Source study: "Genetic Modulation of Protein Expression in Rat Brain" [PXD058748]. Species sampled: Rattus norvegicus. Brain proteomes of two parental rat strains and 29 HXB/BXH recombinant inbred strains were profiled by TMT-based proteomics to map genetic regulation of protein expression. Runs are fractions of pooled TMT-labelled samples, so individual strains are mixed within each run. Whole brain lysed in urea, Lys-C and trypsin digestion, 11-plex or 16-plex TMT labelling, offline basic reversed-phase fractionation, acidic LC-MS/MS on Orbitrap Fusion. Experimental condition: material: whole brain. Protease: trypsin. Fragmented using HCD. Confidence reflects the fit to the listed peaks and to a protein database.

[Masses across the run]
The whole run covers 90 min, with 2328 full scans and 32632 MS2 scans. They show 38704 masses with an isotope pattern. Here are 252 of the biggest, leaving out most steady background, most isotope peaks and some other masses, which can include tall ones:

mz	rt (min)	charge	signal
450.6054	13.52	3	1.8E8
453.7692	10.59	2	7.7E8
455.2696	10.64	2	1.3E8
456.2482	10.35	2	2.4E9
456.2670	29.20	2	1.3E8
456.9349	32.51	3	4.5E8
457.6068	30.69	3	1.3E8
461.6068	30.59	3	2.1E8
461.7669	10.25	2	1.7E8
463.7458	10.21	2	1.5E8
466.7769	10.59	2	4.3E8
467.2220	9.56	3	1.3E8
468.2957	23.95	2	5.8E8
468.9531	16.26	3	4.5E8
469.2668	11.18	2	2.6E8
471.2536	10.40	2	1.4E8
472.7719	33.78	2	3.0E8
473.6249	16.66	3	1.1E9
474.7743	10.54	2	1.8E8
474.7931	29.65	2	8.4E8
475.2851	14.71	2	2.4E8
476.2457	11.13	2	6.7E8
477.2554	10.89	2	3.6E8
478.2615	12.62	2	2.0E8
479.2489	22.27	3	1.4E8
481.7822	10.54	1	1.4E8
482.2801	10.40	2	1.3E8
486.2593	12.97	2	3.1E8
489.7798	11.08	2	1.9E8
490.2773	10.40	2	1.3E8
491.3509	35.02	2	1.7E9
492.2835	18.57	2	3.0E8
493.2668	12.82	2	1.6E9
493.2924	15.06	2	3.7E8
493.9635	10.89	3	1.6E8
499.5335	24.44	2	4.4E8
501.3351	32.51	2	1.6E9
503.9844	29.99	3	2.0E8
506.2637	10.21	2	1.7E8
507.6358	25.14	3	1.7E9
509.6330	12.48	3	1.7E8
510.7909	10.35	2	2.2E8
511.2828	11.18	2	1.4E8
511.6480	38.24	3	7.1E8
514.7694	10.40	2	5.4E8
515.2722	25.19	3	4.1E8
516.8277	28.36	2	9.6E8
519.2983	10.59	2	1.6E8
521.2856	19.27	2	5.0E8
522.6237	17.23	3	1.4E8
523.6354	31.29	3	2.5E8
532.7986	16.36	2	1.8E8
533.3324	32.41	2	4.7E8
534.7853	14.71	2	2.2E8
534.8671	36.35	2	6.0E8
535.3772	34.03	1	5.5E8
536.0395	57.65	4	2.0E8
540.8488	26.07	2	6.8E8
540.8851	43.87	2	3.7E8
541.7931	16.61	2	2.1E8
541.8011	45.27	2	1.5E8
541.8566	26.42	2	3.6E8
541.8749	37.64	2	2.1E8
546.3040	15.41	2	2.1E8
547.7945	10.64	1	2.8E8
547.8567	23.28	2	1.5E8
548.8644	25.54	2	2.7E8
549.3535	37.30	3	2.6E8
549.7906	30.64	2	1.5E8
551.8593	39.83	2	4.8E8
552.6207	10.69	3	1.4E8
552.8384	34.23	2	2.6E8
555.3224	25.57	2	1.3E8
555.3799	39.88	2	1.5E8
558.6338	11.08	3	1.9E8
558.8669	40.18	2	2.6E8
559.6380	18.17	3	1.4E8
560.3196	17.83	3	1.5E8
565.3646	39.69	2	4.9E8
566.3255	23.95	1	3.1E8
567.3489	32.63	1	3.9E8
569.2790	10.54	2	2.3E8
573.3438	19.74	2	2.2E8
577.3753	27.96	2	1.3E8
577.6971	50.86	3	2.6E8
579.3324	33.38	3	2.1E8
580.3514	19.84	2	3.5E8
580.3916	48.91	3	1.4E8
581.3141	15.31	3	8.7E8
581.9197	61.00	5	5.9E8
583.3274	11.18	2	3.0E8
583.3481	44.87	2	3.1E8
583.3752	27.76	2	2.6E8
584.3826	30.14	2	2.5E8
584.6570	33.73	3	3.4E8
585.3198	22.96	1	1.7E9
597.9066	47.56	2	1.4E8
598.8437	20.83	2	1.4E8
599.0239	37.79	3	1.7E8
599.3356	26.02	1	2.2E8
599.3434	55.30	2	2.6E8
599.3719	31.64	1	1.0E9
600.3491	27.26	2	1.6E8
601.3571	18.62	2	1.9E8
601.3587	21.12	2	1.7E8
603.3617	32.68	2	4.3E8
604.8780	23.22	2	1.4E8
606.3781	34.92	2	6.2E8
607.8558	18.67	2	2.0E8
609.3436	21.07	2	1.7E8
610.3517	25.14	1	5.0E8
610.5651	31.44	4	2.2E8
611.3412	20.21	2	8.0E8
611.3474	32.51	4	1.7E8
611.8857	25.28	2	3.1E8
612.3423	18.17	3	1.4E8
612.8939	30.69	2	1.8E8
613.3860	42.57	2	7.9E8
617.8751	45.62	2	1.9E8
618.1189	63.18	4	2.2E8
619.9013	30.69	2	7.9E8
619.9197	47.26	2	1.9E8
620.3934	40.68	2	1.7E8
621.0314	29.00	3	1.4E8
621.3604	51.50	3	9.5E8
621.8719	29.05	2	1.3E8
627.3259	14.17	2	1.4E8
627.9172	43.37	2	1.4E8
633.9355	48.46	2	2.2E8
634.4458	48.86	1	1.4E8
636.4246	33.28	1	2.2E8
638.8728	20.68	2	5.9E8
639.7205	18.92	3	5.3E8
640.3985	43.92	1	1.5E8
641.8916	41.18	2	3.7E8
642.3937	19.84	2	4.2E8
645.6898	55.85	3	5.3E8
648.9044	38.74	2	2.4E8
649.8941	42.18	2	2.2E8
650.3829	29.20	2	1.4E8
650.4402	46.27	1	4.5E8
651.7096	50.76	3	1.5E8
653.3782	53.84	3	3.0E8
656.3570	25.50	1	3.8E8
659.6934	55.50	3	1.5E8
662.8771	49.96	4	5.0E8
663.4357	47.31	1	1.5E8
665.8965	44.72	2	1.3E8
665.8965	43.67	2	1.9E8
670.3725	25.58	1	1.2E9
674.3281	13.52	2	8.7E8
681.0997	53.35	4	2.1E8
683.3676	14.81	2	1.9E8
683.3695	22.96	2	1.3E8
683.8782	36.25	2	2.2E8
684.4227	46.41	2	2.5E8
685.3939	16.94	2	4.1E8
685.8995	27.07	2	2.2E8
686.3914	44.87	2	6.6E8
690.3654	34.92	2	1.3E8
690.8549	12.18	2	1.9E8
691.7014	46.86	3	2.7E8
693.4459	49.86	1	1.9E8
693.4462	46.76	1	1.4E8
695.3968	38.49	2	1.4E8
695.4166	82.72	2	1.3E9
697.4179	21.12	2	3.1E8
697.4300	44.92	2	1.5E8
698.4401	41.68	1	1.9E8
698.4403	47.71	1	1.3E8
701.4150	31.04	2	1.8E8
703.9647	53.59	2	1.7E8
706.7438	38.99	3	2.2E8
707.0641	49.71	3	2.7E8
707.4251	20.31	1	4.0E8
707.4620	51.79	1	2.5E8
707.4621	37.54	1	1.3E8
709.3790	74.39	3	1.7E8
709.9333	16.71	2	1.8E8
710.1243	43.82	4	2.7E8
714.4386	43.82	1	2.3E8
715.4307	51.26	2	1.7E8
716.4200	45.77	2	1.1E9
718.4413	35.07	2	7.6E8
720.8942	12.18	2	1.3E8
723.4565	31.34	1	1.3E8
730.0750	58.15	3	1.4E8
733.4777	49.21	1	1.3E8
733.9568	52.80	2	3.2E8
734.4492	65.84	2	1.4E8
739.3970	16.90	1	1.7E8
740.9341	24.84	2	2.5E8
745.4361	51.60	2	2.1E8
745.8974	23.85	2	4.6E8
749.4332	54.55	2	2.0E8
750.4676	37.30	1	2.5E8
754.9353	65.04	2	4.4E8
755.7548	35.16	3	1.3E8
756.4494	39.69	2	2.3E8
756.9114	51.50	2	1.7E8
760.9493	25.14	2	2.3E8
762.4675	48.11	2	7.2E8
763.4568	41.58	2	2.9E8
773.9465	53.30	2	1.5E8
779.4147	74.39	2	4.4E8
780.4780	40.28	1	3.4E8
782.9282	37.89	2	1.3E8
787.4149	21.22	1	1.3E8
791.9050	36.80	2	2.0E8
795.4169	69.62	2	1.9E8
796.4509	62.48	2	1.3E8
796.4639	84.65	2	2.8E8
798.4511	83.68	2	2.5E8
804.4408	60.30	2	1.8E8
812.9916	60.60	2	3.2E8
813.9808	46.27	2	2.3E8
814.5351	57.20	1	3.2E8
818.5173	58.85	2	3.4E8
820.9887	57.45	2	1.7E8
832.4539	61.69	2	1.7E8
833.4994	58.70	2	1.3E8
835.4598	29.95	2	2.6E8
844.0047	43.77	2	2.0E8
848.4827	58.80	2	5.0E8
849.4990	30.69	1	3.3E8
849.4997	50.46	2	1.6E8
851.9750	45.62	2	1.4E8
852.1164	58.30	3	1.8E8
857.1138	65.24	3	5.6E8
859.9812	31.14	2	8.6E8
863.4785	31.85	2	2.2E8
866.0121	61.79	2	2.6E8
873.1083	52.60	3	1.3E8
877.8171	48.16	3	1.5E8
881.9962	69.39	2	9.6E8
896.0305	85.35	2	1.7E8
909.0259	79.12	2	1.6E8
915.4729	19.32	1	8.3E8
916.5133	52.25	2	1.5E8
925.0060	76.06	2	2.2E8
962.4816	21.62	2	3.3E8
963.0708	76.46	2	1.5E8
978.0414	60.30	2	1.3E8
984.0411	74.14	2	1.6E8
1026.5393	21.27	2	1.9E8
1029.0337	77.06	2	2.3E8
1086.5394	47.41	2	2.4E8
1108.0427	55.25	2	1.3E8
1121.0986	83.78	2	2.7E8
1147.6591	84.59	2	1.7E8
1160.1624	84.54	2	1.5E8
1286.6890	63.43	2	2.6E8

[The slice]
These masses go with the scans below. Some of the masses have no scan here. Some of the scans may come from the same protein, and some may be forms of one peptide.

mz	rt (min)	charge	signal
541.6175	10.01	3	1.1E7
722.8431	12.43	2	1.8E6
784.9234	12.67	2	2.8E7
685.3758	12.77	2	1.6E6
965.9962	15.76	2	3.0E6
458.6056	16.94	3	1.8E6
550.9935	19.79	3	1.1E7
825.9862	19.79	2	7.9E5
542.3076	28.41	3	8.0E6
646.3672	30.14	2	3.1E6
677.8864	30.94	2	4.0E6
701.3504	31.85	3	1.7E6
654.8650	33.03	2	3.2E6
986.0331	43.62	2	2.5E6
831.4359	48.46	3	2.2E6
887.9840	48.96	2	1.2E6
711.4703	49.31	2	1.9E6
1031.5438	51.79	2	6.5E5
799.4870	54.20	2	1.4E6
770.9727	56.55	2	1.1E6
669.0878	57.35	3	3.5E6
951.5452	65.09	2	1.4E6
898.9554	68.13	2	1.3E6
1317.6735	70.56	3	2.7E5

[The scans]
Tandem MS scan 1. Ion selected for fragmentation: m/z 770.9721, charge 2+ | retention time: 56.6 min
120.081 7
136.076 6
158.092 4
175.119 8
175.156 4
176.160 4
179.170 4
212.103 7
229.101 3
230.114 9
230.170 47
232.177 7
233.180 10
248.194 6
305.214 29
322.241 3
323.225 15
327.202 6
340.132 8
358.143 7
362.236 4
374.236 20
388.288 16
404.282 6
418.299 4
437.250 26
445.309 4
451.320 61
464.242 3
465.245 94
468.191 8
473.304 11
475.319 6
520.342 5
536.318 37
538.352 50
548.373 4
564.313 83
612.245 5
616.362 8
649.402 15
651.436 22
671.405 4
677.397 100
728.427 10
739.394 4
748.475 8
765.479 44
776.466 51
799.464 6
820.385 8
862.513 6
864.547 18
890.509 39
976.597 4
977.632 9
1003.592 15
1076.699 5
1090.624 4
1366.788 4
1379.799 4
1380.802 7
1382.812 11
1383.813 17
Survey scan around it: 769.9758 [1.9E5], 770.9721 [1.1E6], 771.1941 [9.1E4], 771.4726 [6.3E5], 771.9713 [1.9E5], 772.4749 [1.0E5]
Proposed peptide: (+304.21)-C(+57.02)VLVNLSK(+304.21)
Probability correct: 99%
Fragment ions:
intact tag: 305.214
int(LVN): 327.202
y4-H2O++: 374.236
a1: 437.250
y1: 451.320
b1: 465.245
y2-H2O: 520.342
a2: 536.318
y2: 538.352
b2: 564.313
a3: 649.402
y3: 651.436
b3: 677.397
a4: 748.475
y4: 765.479
b4: 776.466
a5: 862.513
y5: 864.547
b5: 890.509
y6: 977.632
b6: 1003.592
y7: 1076.699
b7: 1090.624

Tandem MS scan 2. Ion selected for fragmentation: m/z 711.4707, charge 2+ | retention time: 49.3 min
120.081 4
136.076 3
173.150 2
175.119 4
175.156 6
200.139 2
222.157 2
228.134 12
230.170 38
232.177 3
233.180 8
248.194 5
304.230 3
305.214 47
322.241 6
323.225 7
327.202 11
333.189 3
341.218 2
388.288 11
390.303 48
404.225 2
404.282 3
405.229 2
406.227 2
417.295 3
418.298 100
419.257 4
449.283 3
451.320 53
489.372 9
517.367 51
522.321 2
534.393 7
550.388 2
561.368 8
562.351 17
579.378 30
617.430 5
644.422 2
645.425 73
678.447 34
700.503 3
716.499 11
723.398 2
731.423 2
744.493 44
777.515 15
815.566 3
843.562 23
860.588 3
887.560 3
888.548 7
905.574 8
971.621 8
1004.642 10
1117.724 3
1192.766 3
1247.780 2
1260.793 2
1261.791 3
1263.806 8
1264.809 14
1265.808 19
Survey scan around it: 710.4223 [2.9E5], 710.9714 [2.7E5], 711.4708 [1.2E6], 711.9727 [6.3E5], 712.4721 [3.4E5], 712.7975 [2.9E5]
Proposed peptide: (+304.21)-LVQVVQK(+304.21)
Probability correct: 99%
Fragment ions:
int(VQ-CO): 200.139
int(VQ): 228.134
intact tag: 305.214
int(VQV): 327.202
a1: 390.303
b1: 418.298
y1: 451.320
a2: 489.372
b2: 517.367
y2-H2O: 561.368
y2-NH3: 562.351
y2: 579.378
a3: 617.430
b3: 645.425
y3: 678.447
a4: 716.499
b4: 744.493
y4: 777.515
a5: 815.566
b5: 843.562
y5-NH3: 888.548
y5: 905.574
b6: 971.621
y6: 1004.642

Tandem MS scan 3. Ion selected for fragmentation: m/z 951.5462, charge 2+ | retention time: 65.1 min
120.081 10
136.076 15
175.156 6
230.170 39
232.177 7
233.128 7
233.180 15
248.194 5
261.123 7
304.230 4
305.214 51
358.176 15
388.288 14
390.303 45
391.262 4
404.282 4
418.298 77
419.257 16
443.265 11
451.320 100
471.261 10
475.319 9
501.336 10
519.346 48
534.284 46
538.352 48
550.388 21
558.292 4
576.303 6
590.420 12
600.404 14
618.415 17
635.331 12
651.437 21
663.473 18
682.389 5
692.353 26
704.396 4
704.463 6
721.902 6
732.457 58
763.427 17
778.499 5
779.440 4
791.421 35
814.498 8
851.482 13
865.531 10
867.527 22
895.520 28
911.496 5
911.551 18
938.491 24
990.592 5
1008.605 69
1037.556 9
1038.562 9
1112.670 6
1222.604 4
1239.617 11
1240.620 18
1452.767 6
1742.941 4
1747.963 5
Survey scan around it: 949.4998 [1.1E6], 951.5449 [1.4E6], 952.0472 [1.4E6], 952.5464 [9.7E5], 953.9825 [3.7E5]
Proposed peptide: (+304.21)-NDTGVFVSDIVK(+304.21)
Probability correct: 99%
Fragment ions:
imm F: 120.081
intact tag: 305.214
a1: 391.262
b1: 419.257
y1: 451.320
b2: 534.284
y2: 550.388
b3: 635.331
y3: 663.473
b4: 692.353
a5: 763.427
y4: 778.499
b5: 791.421
y5: 865.531
b6: 938.491
b7: 1037.556
b7 isotope: 1038.562
b9: 1239.617

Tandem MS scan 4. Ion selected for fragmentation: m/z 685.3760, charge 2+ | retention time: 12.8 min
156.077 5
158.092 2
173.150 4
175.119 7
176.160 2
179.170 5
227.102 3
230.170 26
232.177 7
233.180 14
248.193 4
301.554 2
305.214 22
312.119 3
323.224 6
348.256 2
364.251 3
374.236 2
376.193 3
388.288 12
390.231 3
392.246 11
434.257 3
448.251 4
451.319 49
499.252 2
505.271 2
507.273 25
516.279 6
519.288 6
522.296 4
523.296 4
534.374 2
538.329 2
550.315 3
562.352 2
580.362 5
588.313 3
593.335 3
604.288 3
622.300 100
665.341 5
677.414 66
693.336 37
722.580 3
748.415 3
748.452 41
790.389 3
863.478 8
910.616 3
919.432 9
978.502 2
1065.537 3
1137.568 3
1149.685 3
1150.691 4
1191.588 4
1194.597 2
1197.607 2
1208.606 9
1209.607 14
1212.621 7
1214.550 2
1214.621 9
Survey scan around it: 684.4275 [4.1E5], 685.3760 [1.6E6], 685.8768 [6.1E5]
Proposed peptide: (+304.21)-SDDAPEK(+304.21)
Probability correct: 99%
Fragment ions:
int(PE): 227.102
intact tag: 305.214
a1: 364.251
b1: 392.246
y1: 451.319
b2: 507.273
y2-H2O: 562.352
y2: 580.362
b3-H2O: 604.288
b3: 622.300
a4: 665.341
y3: 677.414
b4: 693.336
y4: 748.452
b5: 790.389
y5: 863.478
b6: 919.432
y6: 978.502

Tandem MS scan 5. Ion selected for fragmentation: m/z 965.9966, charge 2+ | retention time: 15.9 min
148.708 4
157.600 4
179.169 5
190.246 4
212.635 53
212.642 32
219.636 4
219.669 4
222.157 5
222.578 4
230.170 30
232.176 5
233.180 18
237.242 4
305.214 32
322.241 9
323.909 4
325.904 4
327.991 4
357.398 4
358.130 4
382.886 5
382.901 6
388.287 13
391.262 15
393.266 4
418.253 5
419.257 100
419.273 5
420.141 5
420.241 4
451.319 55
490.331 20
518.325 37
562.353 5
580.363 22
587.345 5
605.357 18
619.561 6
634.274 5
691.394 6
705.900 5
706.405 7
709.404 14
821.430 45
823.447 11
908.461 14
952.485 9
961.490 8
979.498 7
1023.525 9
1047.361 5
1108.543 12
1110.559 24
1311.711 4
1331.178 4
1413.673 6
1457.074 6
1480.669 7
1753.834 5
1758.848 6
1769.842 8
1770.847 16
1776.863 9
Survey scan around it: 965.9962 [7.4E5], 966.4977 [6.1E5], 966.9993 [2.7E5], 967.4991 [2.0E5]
Proposed peptide: (+304.21)-NVSTDSAENEEK(+304.21)
Probability correct: 99%
Fragment ions:
intact tag: 305.214
a1: 391.262
b1: 419.257
y1: 451.319
a2: 490.331
b2: 518.325
y2-H2O: 562.353
y2: 580.363
b3-H2O: 587.345
b3: 605.357
y3-H2O: 691.394
b4: 706.405
y3: 709.404
b5: 821.430
y4: 823.447
b6: 908.461
y5: 952.485
b7-H2O: 961.490
b7: 979.498
y6: 1023.525
b8: 1108.543
y7: 1110.559
y10: 1413.673
b11: 1480.669

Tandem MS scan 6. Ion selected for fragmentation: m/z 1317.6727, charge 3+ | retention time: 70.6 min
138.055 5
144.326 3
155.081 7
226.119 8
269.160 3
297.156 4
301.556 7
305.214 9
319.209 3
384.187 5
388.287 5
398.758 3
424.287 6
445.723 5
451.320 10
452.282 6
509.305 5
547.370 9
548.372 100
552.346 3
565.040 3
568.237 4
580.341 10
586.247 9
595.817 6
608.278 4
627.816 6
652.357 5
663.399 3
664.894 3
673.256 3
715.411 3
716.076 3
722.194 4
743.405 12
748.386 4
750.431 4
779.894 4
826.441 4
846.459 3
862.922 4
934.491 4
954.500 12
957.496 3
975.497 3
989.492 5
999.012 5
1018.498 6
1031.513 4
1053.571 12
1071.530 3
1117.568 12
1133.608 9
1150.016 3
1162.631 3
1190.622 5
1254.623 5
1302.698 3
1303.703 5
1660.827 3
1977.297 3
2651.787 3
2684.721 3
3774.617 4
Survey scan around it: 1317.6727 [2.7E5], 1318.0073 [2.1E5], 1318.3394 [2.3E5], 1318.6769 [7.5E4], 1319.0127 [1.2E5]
Proposed peptide: (+304.21)-FGAYM(+15.99)QVHIQNDGPVTIELESPAPGAASSDPK(+304.21)
Probability correct: 90%
Fragment ions:
int(GP): 155.081
int(APG): 226.119
int(APGA): 297.156
intact tag: 305.214
int(PGAAS): 384.187
a1: 424.287
y1: 451.320
b1: 452.282
b2: 509.305
y2: 548.372
a3: 552.346
b3: 580.341
b8++: 627.816
y3: 663.399
a4: 715.411
b4: 743.405
b10++: 748.386
y4: 750.431
b5-CH4SO: 826.441
b12++: 862.922
b6-CH4SO: 954.500
b15++: 989.492
b6: 1018.498
b16-NH3++: 1031.513
b7-CH4SO: 1053.571
b7: 1117.568
y9: 1133.608
b8-CH4SO: 1190.622
b8: 1254.623
b9-CH4SO: 1303.703

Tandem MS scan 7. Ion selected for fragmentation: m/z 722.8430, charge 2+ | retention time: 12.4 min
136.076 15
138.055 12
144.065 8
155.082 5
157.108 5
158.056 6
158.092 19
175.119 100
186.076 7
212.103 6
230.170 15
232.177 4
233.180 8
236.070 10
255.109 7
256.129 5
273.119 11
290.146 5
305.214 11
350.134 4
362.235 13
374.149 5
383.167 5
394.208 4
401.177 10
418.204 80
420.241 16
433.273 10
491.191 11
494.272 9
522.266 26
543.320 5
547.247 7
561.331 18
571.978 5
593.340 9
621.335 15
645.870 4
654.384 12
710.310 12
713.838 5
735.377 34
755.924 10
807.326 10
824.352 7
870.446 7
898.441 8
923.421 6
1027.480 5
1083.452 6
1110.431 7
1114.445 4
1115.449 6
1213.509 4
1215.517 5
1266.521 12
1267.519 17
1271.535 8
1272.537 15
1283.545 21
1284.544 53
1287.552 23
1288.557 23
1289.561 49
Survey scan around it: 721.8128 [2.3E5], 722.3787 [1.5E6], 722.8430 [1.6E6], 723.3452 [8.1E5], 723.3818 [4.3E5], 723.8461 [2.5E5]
Proposed peptide: (+304.21)-GC(+57.02)VNYEGADR
Probability correct: 99%
Fragment ions:
imm Y: 136.076
y1-H2O: 157.108
y1-NH3: 158.092
y1: 175.119
y2-NH3: 273.119
y2: 290.146
intact tag: 305.214
int(YEG): 350.134
b1: 362.235
int(C(+57.02)VN): 374.149
y4-NH3: 401.177
y4: 418.204
a2: 494.272
b2: 522.266
y5: 547.247
a3: 593.340
b3: 621.335
y6: 710.310
prec-H2O++: 713.838
b4: 735.377
y7-NH3: 807.326
y7: 824.352
a5: 870.446
b5: 898.441
y8: 923.421
b6: 1027.480
y9: 1083.452

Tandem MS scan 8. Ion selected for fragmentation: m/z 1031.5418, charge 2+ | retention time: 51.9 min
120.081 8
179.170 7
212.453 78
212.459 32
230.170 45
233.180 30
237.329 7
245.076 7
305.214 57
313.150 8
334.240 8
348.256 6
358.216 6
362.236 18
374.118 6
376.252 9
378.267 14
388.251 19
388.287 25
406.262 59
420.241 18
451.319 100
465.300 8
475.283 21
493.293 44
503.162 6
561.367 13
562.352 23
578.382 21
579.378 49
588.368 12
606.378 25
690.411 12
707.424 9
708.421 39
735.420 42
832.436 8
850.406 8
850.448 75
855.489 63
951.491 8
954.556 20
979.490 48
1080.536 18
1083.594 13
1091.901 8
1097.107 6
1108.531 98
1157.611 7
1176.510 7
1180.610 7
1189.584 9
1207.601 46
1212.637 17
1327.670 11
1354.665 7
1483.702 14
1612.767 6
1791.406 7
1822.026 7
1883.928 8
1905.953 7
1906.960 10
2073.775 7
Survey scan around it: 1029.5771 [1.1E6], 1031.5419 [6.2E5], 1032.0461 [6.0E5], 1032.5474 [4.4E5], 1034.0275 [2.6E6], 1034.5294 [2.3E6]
Proposed peptide: (+304.21)-TSLEDEEVFEQK(+304.21)
Probability correct: 99%
Fragment ions:
imm F: 120.081
int(ED): 245.076
intact tag: 305.214
int(EDE): 374.118
a1: 378.267
b1: 406.262
y1: 451.319
a2: 465.300
b2-H2O: 475.283
b2: 493.293
int(EDEE): 503.162
y2-H2O: 561.367
y2-NH3: 562.352
a3: 578.382
y2: 579.378
b3-H2O: 588.368
b3: 606.378
y3-H2O: 690.411
a4: 707.424
y3: 708.421
b4: 735.420
b5-H2O: 832.436
b5: 850.448
y4: 855.489
a6: 951.491
y5: 954.556
b6: 979.490
a7: 1080.536
y6: 1083.594
b7: 1108.531
b8-H2O: 1189.584
b8: 1207.601
y7: 1212.637
y8: 1327.670
b9: 1354.665
b10: 1483.702

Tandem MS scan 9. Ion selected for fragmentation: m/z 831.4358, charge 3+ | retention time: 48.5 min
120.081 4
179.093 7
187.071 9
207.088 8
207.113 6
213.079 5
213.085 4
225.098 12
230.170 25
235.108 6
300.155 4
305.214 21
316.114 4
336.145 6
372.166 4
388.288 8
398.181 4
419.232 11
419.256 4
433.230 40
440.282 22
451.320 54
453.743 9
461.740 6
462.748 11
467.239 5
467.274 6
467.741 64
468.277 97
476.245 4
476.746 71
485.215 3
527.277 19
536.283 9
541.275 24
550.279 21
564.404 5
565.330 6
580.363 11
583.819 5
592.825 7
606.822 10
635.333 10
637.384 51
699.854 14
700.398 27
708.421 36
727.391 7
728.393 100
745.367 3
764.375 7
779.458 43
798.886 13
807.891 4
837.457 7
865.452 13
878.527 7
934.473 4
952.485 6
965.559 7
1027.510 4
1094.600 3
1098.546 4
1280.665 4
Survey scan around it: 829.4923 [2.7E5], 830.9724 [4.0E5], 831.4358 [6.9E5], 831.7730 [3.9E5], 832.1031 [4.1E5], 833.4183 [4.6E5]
Proposed peptide: (+304.21)-YPYHSFIGEESVAAGEK(+304.21)
Probability correct: 99%
Fragment ions:
imm F: 120.081
int(GE): 187.071
int(HS-H2O): 207.088
int(SF-CO): 207.113
int(HS): 225.098
int(SF): 235.108
int(IGE): 300.155
intact tag: 305.214
int(GEE): 316.114
int(HSF): 372.166
int(PYH): 398.181
b4++: 433.230
a1: 440.282
y1: 451.320
b5-H2O++: 467.741
b1: 468.277
b5++: 476.746
int(PYHS): 485.215
b6-H2O++: 541.275
b6++: 550.279
b2: 565.330
y2: 580.363
b7++: 606.822
b8++: 635.333
y3: 637.384
b9++: 699.854
a3: 700.398
y4: 708.421
b3: 728.393
int(PYHSFI): 745.367
b10++: 764.375
y5: 779.458
b11-H2O++: 798.886
b11++: 807.891
a4: 837.457
b4: 865.452
y6: 878.527
b5-H2O: 934.473
b5: 952.485
y7: 965.559
y8: 1094.600
y10: 1280.665

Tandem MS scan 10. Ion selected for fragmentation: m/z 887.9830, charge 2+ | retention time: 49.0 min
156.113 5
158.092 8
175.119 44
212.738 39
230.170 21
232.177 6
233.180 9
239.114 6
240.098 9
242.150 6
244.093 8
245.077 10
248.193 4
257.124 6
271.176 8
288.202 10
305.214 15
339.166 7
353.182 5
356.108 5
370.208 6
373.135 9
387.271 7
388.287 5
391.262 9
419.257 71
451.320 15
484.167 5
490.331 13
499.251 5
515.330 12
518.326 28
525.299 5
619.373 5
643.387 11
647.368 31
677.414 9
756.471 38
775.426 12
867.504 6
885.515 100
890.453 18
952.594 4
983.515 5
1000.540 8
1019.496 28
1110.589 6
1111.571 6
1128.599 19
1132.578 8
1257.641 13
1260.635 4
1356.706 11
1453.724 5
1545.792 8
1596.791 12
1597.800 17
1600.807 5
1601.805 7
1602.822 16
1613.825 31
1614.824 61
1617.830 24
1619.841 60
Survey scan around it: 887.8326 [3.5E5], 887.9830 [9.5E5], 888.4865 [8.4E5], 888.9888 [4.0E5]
Proposed peptide: (+304.21)-NVEQDELQQVIR
Probability correct: 99%
Fragment ions:
y1-NH3: 158.092
y1: 175.119
int(LQ): 242.150
int(QD): 244.093
int(DE): 245.077
int(QQ): 257.124
y2-NH3: 271.176
y2: 288.202
intact tag: 305.214
int(LQQ): 370.208
int(EQD): 373.135
y3: 387.271
a1: 391.262
b1: 419.257
a2: 490.331
int(ELQQ): 499.251
y4: 515.330
b2: 518.326
a3: 619.373
y5: 643.387
b3: 647.368
y6: 756.471
b4: 775.426
y7-H2O: 867.504
y7: 885.515
b5: 890.453
y8-NH3: 983.515
y8: 1000.540
b6: 1019.496
y9-H2O: 1110.589
y9-NH3: 1111.571
y9: 1128.599
b7: 1132.578
y10: 1257.641
b8: 1260.635
y11: 1356.706

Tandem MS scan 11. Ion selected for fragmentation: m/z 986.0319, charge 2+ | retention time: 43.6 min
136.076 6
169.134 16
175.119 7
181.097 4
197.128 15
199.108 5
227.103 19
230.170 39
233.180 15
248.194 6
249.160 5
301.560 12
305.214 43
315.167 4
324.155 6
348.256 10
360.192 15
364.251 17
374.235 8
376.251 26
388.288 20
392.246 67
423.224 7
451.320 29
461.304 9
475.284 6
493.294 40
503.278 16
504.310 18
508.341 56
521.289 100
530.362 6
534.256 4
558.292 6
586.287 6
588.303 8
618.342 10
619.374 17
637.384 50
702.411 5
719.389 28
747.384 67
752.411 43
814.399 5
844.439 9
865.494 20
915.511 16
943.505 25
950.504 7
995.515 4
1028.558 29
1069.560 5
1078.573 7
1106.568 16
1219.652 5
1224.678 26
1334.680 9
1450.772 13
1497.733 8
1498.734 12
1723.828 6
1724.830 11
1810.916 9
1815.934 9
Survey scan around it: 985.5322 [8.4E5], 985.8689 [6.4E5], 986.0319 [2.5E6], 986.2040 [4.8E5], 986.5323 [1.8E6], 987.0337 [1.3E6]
Proposed peptide: (+304.21)-SEPEPVYIDEGK(+304.21)
Probability correct: 99%
Fragment ions:
imm Y: 136.076
int(PV-CO): 169.134
int(PV): 197.128
int(EP-CO): 199.108
int(EP): 227.103
intact tag: 305.214
int(PEP): 324.155
int(PVY): 360.192
a1: 364.251
b1: 392.246
int(PEPV): 423.224
y1: 451.320
a2: 493.294
b2-H2O: 503.278
y2: 508.341
b2: 521.289
int(PEPVY): 586.287
int(PVYID): 588.303
b3: 618.342
y3-H2O: 619.374
y3: 637.384
a4: 719.389
b4: 747.384
y4: 752.411
b5: 844.439
y5: 865.494
a6: 915.511
b6: 943.505
y6: 1028.558
a7: 1078.573
b7: 1106.568
b8: 1219.652
y8: 1224.678
b9: 1334.680
y10: 1450.772

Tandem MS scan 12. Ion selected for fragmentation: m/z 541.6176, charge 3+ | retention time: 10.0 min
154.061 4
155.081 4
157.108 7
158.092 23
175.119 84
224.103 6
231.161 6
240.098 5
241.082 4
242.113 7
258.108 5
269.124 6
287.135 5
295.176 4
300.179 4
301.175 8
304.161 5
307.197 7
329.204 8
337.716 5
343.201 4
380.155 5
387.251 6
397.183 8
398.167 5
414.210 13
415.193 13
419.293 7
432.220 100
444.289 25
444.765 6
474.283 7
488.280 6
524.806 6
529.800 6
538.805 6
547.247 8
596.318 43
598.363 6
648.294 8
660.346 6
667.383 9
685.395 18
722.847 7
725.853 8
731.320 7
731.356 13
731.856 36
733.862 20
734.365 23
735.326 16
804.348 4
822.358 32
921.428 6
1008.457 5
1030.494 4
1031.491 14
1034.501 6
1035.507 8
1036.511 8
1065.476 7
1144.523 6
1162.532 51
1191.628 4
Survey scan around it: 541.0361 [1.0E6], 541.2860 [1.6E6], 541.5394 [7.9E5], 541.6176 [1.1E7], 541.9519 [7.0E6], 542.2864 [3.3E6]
Proposed peptide: (+304.21)-RPGSVSSTDQER
Probability correct: 99%
Fragment ions:
int(PG): 155.081
y1-H2O: 157.108
y1-NH3: 158.092
y1: 175.119
int(PGS-H2O): 224.103
b1++: 231.161
int(QE-H2O): 240.098
int(PGS): 242.113
int(QE): 258.108
y2-NH3: 287.135
y2: 304.161
b4-NH3++: 343.201
y3-H2O: 414.210
y3-NH3: 415.193
y3: 432.220
b6++: 444.765
b7++: 488.280
b8-H2O++: 529.800
b8++: 538.805
y4: 547.247
b9++: 596.318
b3-NH3: 598.363
y5: 648.294
b10++: 660.346
b4-NH3: 685.395
y6: 735.326
y7-H2O: 804.348
y7: 822.358
y8: 921.428
y9: 1008.457
y10: 1065.476
y11-H2O: 1144.523
y11: 1162.532
b9: 1191.628

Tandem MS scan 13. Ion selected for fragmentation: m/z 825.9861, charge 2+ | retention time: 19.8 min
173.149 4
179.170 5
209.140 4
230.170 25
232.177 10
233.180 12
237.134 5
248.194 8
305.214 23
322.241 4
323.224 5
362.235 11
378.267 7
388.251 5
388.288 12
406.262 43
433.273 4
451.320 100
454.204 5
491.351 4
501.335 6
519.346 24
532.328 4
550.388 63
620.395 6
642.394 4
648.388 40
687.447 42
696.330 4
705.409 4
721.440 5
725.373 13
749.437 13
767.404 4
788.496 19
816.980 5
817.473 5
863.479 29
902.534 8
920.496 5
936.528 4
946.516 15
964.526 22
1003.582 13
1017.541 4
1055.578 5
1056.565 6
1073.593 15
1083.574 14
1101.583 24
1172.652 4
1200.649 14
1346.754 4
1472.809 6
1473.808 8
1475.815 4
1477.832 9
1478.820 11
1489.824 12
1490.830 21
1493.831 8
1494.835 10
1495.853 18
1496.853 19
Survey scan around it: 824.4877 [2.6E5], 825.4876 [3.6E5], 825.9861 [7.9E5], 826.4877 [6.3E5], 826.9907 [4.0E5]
Proposed peptide: (+304.21)-TLETNTHVK(+304.21)
Probability correct: 99%
Fragment ions:
int(HV-CO): 209.140
int(HV): 237.134
intact tag: 305.214
a1: 378.267
b1: 406.262
y1: 451.320
int(TNTH): 454.204
a2: 491.351
b2-H2O: 501.335
b2: 519.346
y2: 550.388
a3: 620.395
b3: 648.388
y3: 687.447
a4: 721.440
b4: 749.437
y4: 788.496
prec-H2O++: 816.980
prec-NH3++: 817.473
b5: 863.479
y5: 902.534
a6: 936.528
b6-H2O: 946.516
b6: 964.526
y6: 1003.582
a7: 1073.593
b7-H2O: 1083.574
b7: 1101.583
a8: 1172.652
b8: 1200.649

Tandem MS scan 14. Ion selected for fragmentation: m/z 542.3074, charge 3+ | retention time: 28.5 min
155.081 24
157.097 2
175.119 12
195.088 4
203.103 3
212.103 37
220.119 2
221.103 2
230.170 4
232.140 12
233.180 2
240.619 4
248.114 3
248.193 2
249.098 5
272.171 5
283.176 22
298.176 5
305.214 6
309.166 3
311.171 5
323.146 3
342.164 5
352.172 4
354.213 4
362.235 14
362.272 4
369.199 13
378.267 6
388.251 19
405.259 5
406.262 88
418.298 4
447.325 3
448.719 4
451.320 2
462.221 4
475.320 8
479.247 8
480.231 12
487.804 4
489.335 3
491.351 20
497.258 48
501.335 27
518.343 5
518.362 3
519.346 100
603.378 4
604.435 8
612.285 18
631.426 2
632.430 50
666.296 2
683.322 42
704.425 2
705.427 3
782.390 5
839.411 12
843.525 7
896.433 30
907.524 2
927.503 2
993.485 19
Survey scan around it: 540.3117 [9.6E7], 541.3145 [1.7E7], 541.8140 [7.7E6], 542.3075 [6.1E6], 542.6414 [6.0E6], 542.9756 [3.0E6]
Proposed peptide: (+304.21)-TILPGGVADQHGR
Probability correct: 99%
Fragment ions:
int(PG): 155.081
int(GV): 157.097
y1: 175.119
int(HG): 195.088
int(PGG): 212.103
y2: 232.140
y4-NH3++: 240.619
intact tag: 305.214
int(PGGV): 311.171
int(QHG): 323.146
y6++: 342.164
y3-NH3: 352.172
y3: 369.199
a1: 378.267
b1: 406.262
y9++: 448.719
y4-H2O: 479.247
y4-NH3: 480.231
a2: 491.351
y4: 497.258
b2-H2O: 501.335
b2: 519.346
a3: 604.435
y5: 612.285
b3: 632.430
y6-NH3: 666.296
y6: 683.322
y7: 782.390
y8: 839.411
b6: 843.525
y9: 896.433
y10: 993.485

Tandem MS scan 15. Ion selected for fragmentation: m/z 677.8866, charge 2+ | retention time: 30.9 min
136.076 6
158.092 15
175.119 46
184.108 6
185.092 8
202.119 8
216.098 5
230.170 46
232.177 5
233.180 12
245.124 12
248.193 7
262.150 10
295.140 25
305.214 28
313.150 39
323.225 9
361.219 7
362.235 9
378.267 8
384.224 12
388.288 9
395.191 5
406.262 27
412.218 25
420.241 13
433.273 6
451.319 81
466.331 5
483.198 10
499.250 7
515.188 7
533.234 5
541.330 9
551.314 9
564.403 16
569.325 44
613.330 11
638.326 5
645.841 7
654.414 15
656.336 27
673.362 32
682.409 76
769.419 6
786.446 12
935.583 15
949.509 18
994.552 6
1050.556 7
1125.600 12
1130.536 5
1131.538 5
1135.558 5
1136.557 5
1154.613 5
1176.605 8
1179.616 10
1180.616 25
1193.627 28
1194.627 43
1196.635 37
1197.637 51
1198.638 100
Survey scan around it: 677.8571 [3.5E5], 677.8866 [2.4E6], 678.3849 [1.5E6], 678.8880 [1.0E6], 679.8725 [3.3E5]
Proposed peptide: (+304.21)-TYLPSQVSR
Probability correct: 99%
Fragment ions:
imm Y: 136.076
y1-NH3: 158.092
y1: 175.119
y2-NH3: 245.124
y2: 262.150
int(PSQ-H2O): 295.140
intact tag: 305.214
int(PSQ): 313.150
y3: 361.219
a1: 378.267
b1: 406.262
int(PSQV): 412.218
int(PSQVS): 499.250
a2: 541.330
b2-H2O: 551.314
b2: 569.325
a3: 654.414
y6-NH3: 656.336
y6: 673.362
b3: 682.409
y7-NH3: 769.419
y7: 786.446
y8: 949.509
b6: 994.552

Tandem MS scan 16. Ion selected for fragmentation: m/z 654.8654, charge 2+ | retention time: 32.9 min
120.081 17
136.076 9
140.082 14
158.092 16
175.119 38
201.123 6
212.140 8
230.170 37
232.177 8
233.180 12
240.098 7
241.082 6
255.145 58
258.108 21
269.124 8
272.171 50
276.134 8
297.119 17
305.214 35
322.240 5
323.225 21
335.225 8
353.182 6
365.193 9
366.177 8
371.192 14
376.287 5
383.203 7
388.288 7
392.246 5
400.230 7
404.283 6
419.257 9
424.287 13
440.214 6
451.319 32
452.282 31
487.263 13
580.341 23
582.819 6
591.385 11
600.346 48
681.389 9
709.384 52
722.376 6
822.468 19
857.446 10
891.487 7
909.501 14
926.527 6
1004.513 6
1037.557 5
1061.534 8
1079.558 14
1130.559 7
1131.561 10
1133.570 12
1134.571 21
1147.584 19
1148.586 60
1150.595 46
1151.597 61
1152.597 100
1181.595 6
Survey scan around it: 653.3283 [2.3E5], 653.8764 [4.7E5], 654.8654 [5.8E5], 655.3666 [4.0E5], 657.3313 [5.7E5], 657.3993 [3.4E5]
Proposed peptide: (+304.21)-FQELSQPR
Probability correct: 99%
Fragment ions:
imm F: 120.081
y1-NH3: 158.092
y1: 175.119
y2-NH3: 255.145
y2: 272.171
intact tag: 305.214
int(QEL-H2O): 353.182
int(QEL): 371.192
y3-NH3: 383.203
y3: 400.230
a1: 424.287
b1: 452.282
y4: 487.263
b2: 580.341
y5: 600.346
a3: 681.389
b3: 709.384
b4: 822.468
y7: 857.446
b5-H2O: 891.487
b5: 909.501
b6: 1037.557

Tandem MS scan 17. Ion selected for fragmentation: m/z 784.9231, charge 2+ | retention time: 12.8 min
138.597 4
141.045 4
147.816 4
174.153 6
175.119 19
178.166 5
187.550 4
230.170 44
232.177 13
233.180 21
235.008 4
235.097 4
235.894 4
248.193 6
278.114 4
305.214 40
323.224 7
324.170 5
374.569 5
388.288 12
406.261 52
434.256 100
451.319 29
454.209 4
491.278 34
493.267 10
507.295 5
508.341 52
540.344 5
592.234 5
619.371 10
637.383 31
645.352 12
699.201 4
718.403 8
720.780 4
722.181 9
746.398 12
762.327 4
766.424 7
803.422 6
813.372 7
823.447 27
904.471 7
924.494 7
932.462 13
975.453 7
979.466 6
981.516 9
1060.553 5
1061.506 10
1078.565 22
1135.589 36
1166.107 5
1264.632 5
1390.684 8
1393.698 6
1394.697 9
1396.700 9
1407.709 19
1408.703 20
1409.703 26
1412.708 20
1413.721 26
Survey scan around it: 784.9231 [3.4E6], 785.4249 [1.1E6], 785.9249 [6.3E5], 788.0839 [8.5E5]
Proposed peptide: (+304.21)-EGPGTGEEGK(+304.21)
Probability correct: 99%
Fragment ions:
intact tag: 305.214
a1: 406.261
b1: 434.256
y1: 451.319
b2: 491.278
y2: 508.341
y3-H2O: 619.371
y3: 637.383
b4: 645.352
a5: 718.403
b5: 746.398
y4: 766.424
b6: 803.422
y5: 823.447
a7: 904.471
y6: 924.494
b7: 932.462
y7: 981.516
y8-H2O: 1060.553
b8: 1061.506
y8: 1078.565
y9: 1135.589

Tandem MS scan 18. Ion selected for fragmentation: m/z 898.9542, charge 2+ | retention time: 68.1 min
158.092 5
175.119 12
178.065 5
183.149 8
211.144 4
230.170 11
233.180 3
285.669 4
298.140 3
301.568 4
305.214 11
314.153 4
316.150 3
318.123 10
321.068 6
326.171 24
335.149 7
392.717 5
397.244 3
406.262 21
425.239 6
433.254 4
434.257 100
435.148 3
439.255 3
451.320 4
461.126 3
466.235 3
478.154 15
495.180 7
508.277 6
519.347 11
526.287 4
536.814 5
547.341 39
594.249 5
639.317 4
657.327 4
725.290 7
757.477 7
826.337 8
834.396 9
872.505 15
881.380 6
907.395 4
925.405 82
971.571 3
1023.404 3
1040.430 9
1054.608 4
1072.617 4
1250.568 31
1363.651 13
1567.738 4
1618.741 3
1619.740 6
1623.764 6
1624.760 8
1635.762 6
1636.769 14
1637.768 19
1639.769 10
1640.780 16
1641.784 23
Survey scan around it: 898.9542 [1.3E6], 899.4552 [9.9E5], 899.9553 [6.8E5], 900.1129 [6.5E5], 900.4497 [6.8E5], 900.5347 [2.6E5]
Proposed peptide: (+304.21)-ELPIDVTMVC(+57.02)C(+57.02)R
Probability correct: 99%
Fragment ions:
y1-NH3: 158.092
y1: 175.119
int(LP-CO): 183.149
int(LP): 211.144
int(DVT-H2O): 298.140
intact tag: 305.214
int(DVT): 316.150
y2-NH3: 318.123
int(C(+57.02)C(+57.02)): 321.068
int(PID): 326.171
y2: 335.149
a1: 406.262
int(PIDV): 425.239
b1: 434.257
int(LPID): 439.255
y3-NH3: 478.154
y3: 495.180
a2: 519.347
int(PIDVT): 526.287
b2: 547.341
y4: 594.249
int(PIDVTM): 657.327
y5: 725.290
b4: 757.477
y6: 826.337
b5: 872.505
y7-H2O: 907.395
y7: 925.405
b6: 971.571
y8-NH3: 1023.404
y8: 1040.430
b7-H2O: 1054.608
b7: 1072.617
y10: 1250.568
y11: 1363.651

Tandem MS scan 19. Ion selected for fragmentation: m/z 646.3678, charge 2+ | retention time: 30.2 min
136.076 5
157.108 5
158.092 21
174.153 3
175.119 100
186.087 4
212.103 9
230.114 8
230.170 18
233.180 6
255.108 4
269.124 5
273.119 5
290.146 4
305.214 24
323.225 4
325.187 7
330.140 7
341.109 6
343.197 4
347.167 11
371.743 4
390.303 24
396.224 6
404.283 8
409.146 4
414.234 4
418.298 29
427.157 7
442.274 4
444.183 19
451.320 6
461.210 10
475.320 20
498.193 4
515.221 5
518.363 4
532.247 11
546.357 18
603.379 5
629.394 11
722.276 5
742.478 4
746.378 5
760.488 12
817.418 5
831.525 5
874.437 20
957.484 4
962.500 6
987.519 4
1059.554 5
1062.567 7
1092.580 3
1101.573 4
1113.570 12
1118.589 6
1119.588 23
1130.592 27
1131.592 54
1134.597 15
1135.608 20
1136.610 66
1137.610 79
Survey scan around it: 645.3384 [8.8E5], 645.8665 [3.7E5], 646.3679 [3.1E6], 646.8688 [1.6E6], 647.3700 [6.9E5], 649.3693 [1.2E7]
Proposed peptide: (+304.21)-LGATLANGDR
Probability correct: 99%
Fragment ions:
y1-H2O: 157.108
y1-NH3: 158.092
y1: 175.119
int(AN): 186.087
int(GAT-H2O): 212.103
int(GAT): 230.114
y2-NH3: 273.119
y2: 290.146
intact tag: 305.214
y3-NH3: 330.140
int(GATL): 343.197
y3: 347.167
a1: 390.303
b1: 418.298
y4-NH3: 444.183
y4: 461.210
b2: 475.320
y5-NH3: 515.221
a3: 518.363
y5: 532.247
b3: 546.357
b4-H2O: 629.394
b5-H2O: 742.478
y7: 746.378
b5: 760.488
y8: 817.418
b6: 831.525
y9: 874.437

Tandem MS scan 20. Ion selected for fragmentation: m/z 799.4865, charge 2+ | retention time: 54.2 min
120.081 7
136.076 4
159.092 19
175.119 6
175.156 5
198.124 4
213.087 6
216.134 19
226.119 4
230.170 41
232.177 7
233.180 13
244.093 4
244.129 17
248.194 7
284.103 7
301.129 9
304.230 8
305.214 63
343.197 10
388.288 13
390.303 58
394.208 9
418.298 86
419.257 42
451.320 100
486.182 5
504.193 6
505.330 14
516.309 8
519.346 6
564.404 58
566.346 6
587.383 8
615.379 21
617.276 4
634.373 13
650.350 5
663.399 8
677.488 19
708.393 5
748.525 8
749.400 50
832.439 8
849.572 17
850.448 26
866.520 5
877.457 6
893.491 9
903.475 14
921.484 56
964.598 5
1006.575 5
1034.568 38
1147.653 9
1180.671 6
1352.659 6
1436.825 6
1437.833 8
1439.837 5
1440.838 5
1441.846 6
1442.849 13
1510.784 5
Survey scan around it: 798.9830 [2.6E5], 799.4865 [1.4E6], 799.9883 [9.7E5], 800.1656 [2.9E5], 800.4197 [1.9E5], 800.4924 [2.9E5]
Proposed peptide: (+304.21)-ISEDTAILK(+304.21)
Probability correct: 99%
Fragment ions:
intact tag: 305.214
a1: 390.303
b1: 418.298
y1: 451.320
b2: 505.330
y2: 564.404
b3: 634.373
y3: 677.488
y4: 748.525
b4: 749.400
b5-H2O: 832.439
y5: 849.572
b5: 850.448
a6: 893.491
b6-H2O: 903.475
b6: 921.484
y6: 964.598
a7: 1006.575
b7: 1034.568
b8: 1147.653
y8: 1180.671

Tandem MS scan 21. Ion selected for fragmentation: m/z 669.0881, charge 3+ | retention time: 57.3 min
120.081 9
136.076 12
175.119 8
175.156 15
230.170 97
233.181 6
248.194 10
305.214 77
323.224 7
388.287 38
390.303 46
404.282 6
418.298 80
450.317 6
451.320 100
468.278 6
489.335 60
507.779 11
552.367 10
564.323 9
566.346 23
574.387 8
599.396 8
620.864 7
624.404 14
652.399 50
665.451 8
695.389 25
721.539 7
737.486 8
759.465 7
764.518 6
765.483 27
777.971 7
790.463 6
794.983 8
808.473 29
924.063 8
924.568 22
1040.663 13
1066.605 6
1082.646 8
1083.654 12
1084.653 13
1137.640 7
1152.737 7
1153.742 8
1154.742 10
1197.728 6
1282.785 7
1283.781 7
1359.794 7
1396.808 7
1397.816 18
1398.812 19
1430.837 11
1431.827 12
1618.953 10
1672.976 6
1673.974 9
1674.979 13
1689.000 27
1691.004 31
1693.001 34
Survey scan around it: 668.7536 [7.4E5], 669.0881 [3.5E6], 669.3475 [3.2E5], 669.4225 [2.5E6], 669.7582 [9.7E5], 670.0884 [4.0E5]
Proposed peptide: (+304.21)-IAYIK(+304.21)LEDK(+304.21)
Probability correct: 99%
Fragment ions:
imm Y: 136.076
intact tag: 305.214
a1: 390.303
b1: 418.298
y1: 451.320
b2: 489.335
y2: 566.346
b5++: 599.396
a3: 624.404
b3: 652.399
y3: 695.389
a4: 737.486
b4: 765.483
b8++: 777.971
y4-H2O: 790.463
y4: 808.473

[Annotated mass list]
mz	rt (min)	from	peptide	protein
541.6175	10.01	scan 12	(+304.21)-RPGSVSSTDQER	Irf2bpl
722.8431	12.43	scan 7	(+304.21)-GC(+57.02)VNYEGADR	Irf2bpl
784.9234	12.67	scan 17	(+304.21)-EGPGTGEEGK(+304.21)	Exoc8
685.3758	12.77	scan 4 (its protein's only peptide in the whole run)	(+304.21)-SDDAPEK(+304.21)	Osbpl2 (rests on one peptide)
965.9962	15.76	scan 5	(+304.21)-NVSTDSAENEEK(+304.21)	Spag9
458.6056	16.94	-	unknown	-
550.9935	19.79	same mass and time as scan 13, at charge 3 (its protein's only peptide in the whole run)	(+304.21)-TLETNTHVK(+304.21)	Tmod3 (rests on one peptide)
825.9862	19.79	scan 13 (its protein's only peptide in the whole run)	(+304.21)-TLETNTHVK(+304.21)	Tmod3 (rests on one peptide)
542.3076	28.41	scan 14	(+304.21)-TILPGGVADQHGR	Mpdz
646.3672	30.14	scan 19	(+304.21)-LGATLANGDR	Pex5l
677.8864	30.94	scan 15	(+304.21)-TYLPSQVSR	Copb2
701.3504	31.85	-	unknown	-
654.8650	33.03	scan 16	(+304.21)-FQELSQPR	Spag9
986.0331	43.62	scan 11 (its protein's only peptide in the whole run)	(+304.21)-SEPEPVYIDEGK(+304.21)	Stam2 (rests on one peptide)
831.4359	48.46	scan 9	(+304.21)-YPYHSFIGEESVAAGEK(+304.21)	Impa1
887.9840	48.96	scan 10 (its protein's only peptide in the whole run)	(+304.21)-NVEQDELQQVIR	Itprid2 (rests on one peptide)
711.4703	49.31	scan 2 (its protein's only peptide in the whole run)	(+304.21)-LVQVVQK(+304.21)	Sco2 (rests on one peptide)
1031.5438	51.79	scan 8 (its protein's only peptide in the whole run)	(+304.21)-TSLEDEEVFEQK(+304.21)	Trmu (rests on one peptide)
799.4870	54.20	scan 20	(+304.21)-ISEDTAILK(+304.21)	KIAA0319 like (A0A8I6APE1)
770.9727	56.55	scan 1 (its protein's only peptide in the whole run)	(+304.21)-C(+57.02)VLVNLSK(+304.21)	Nudcd3 (rests on one peptide)
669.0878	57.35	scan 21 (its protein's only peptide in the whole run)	(+304.21)-IAYIK(+304.21)LEDK(+304.21)	Necap1 (rests on one peptide)
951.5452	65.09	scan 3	(+304.21)-NDTGVFVSDIVK(+304.21)	Mpdz
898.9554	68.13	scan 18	(+304.21)-ELPIDVTMVC(+57.02)C(+57.02)R	Mpdz
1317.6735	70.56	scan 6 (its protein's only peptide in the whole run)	(+304.21)-FGAYM(+15.99)QVHIQNDGPVTIELESPAPGAASSDPK(+304.21)	Dtd1 (rests on one peptide)

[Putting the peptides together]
- Scans 3, 14 and 18: 3 peptides of Multiple PDZ domain protein (Mpdz, O55164). These scans cover residues 284-296, 613-624 and 1729-1740 of its 2054 residues.
- Scans 5 and 16: 2 peptides of C-Jun-amino-terminal kinase-interacting protein 4 (Spag9, A0A0G2K6E8). These scans cover residues 234-241 and 327-338 of its 1352 residues.
- Scans 7 and 12: 2 peptides of Probable E3 ubiquitin-protein ligase IRF2BPL (Irf2bpl, Q5EIC4). These scans cover residues 37-46 and 318-329 of its 783 residues.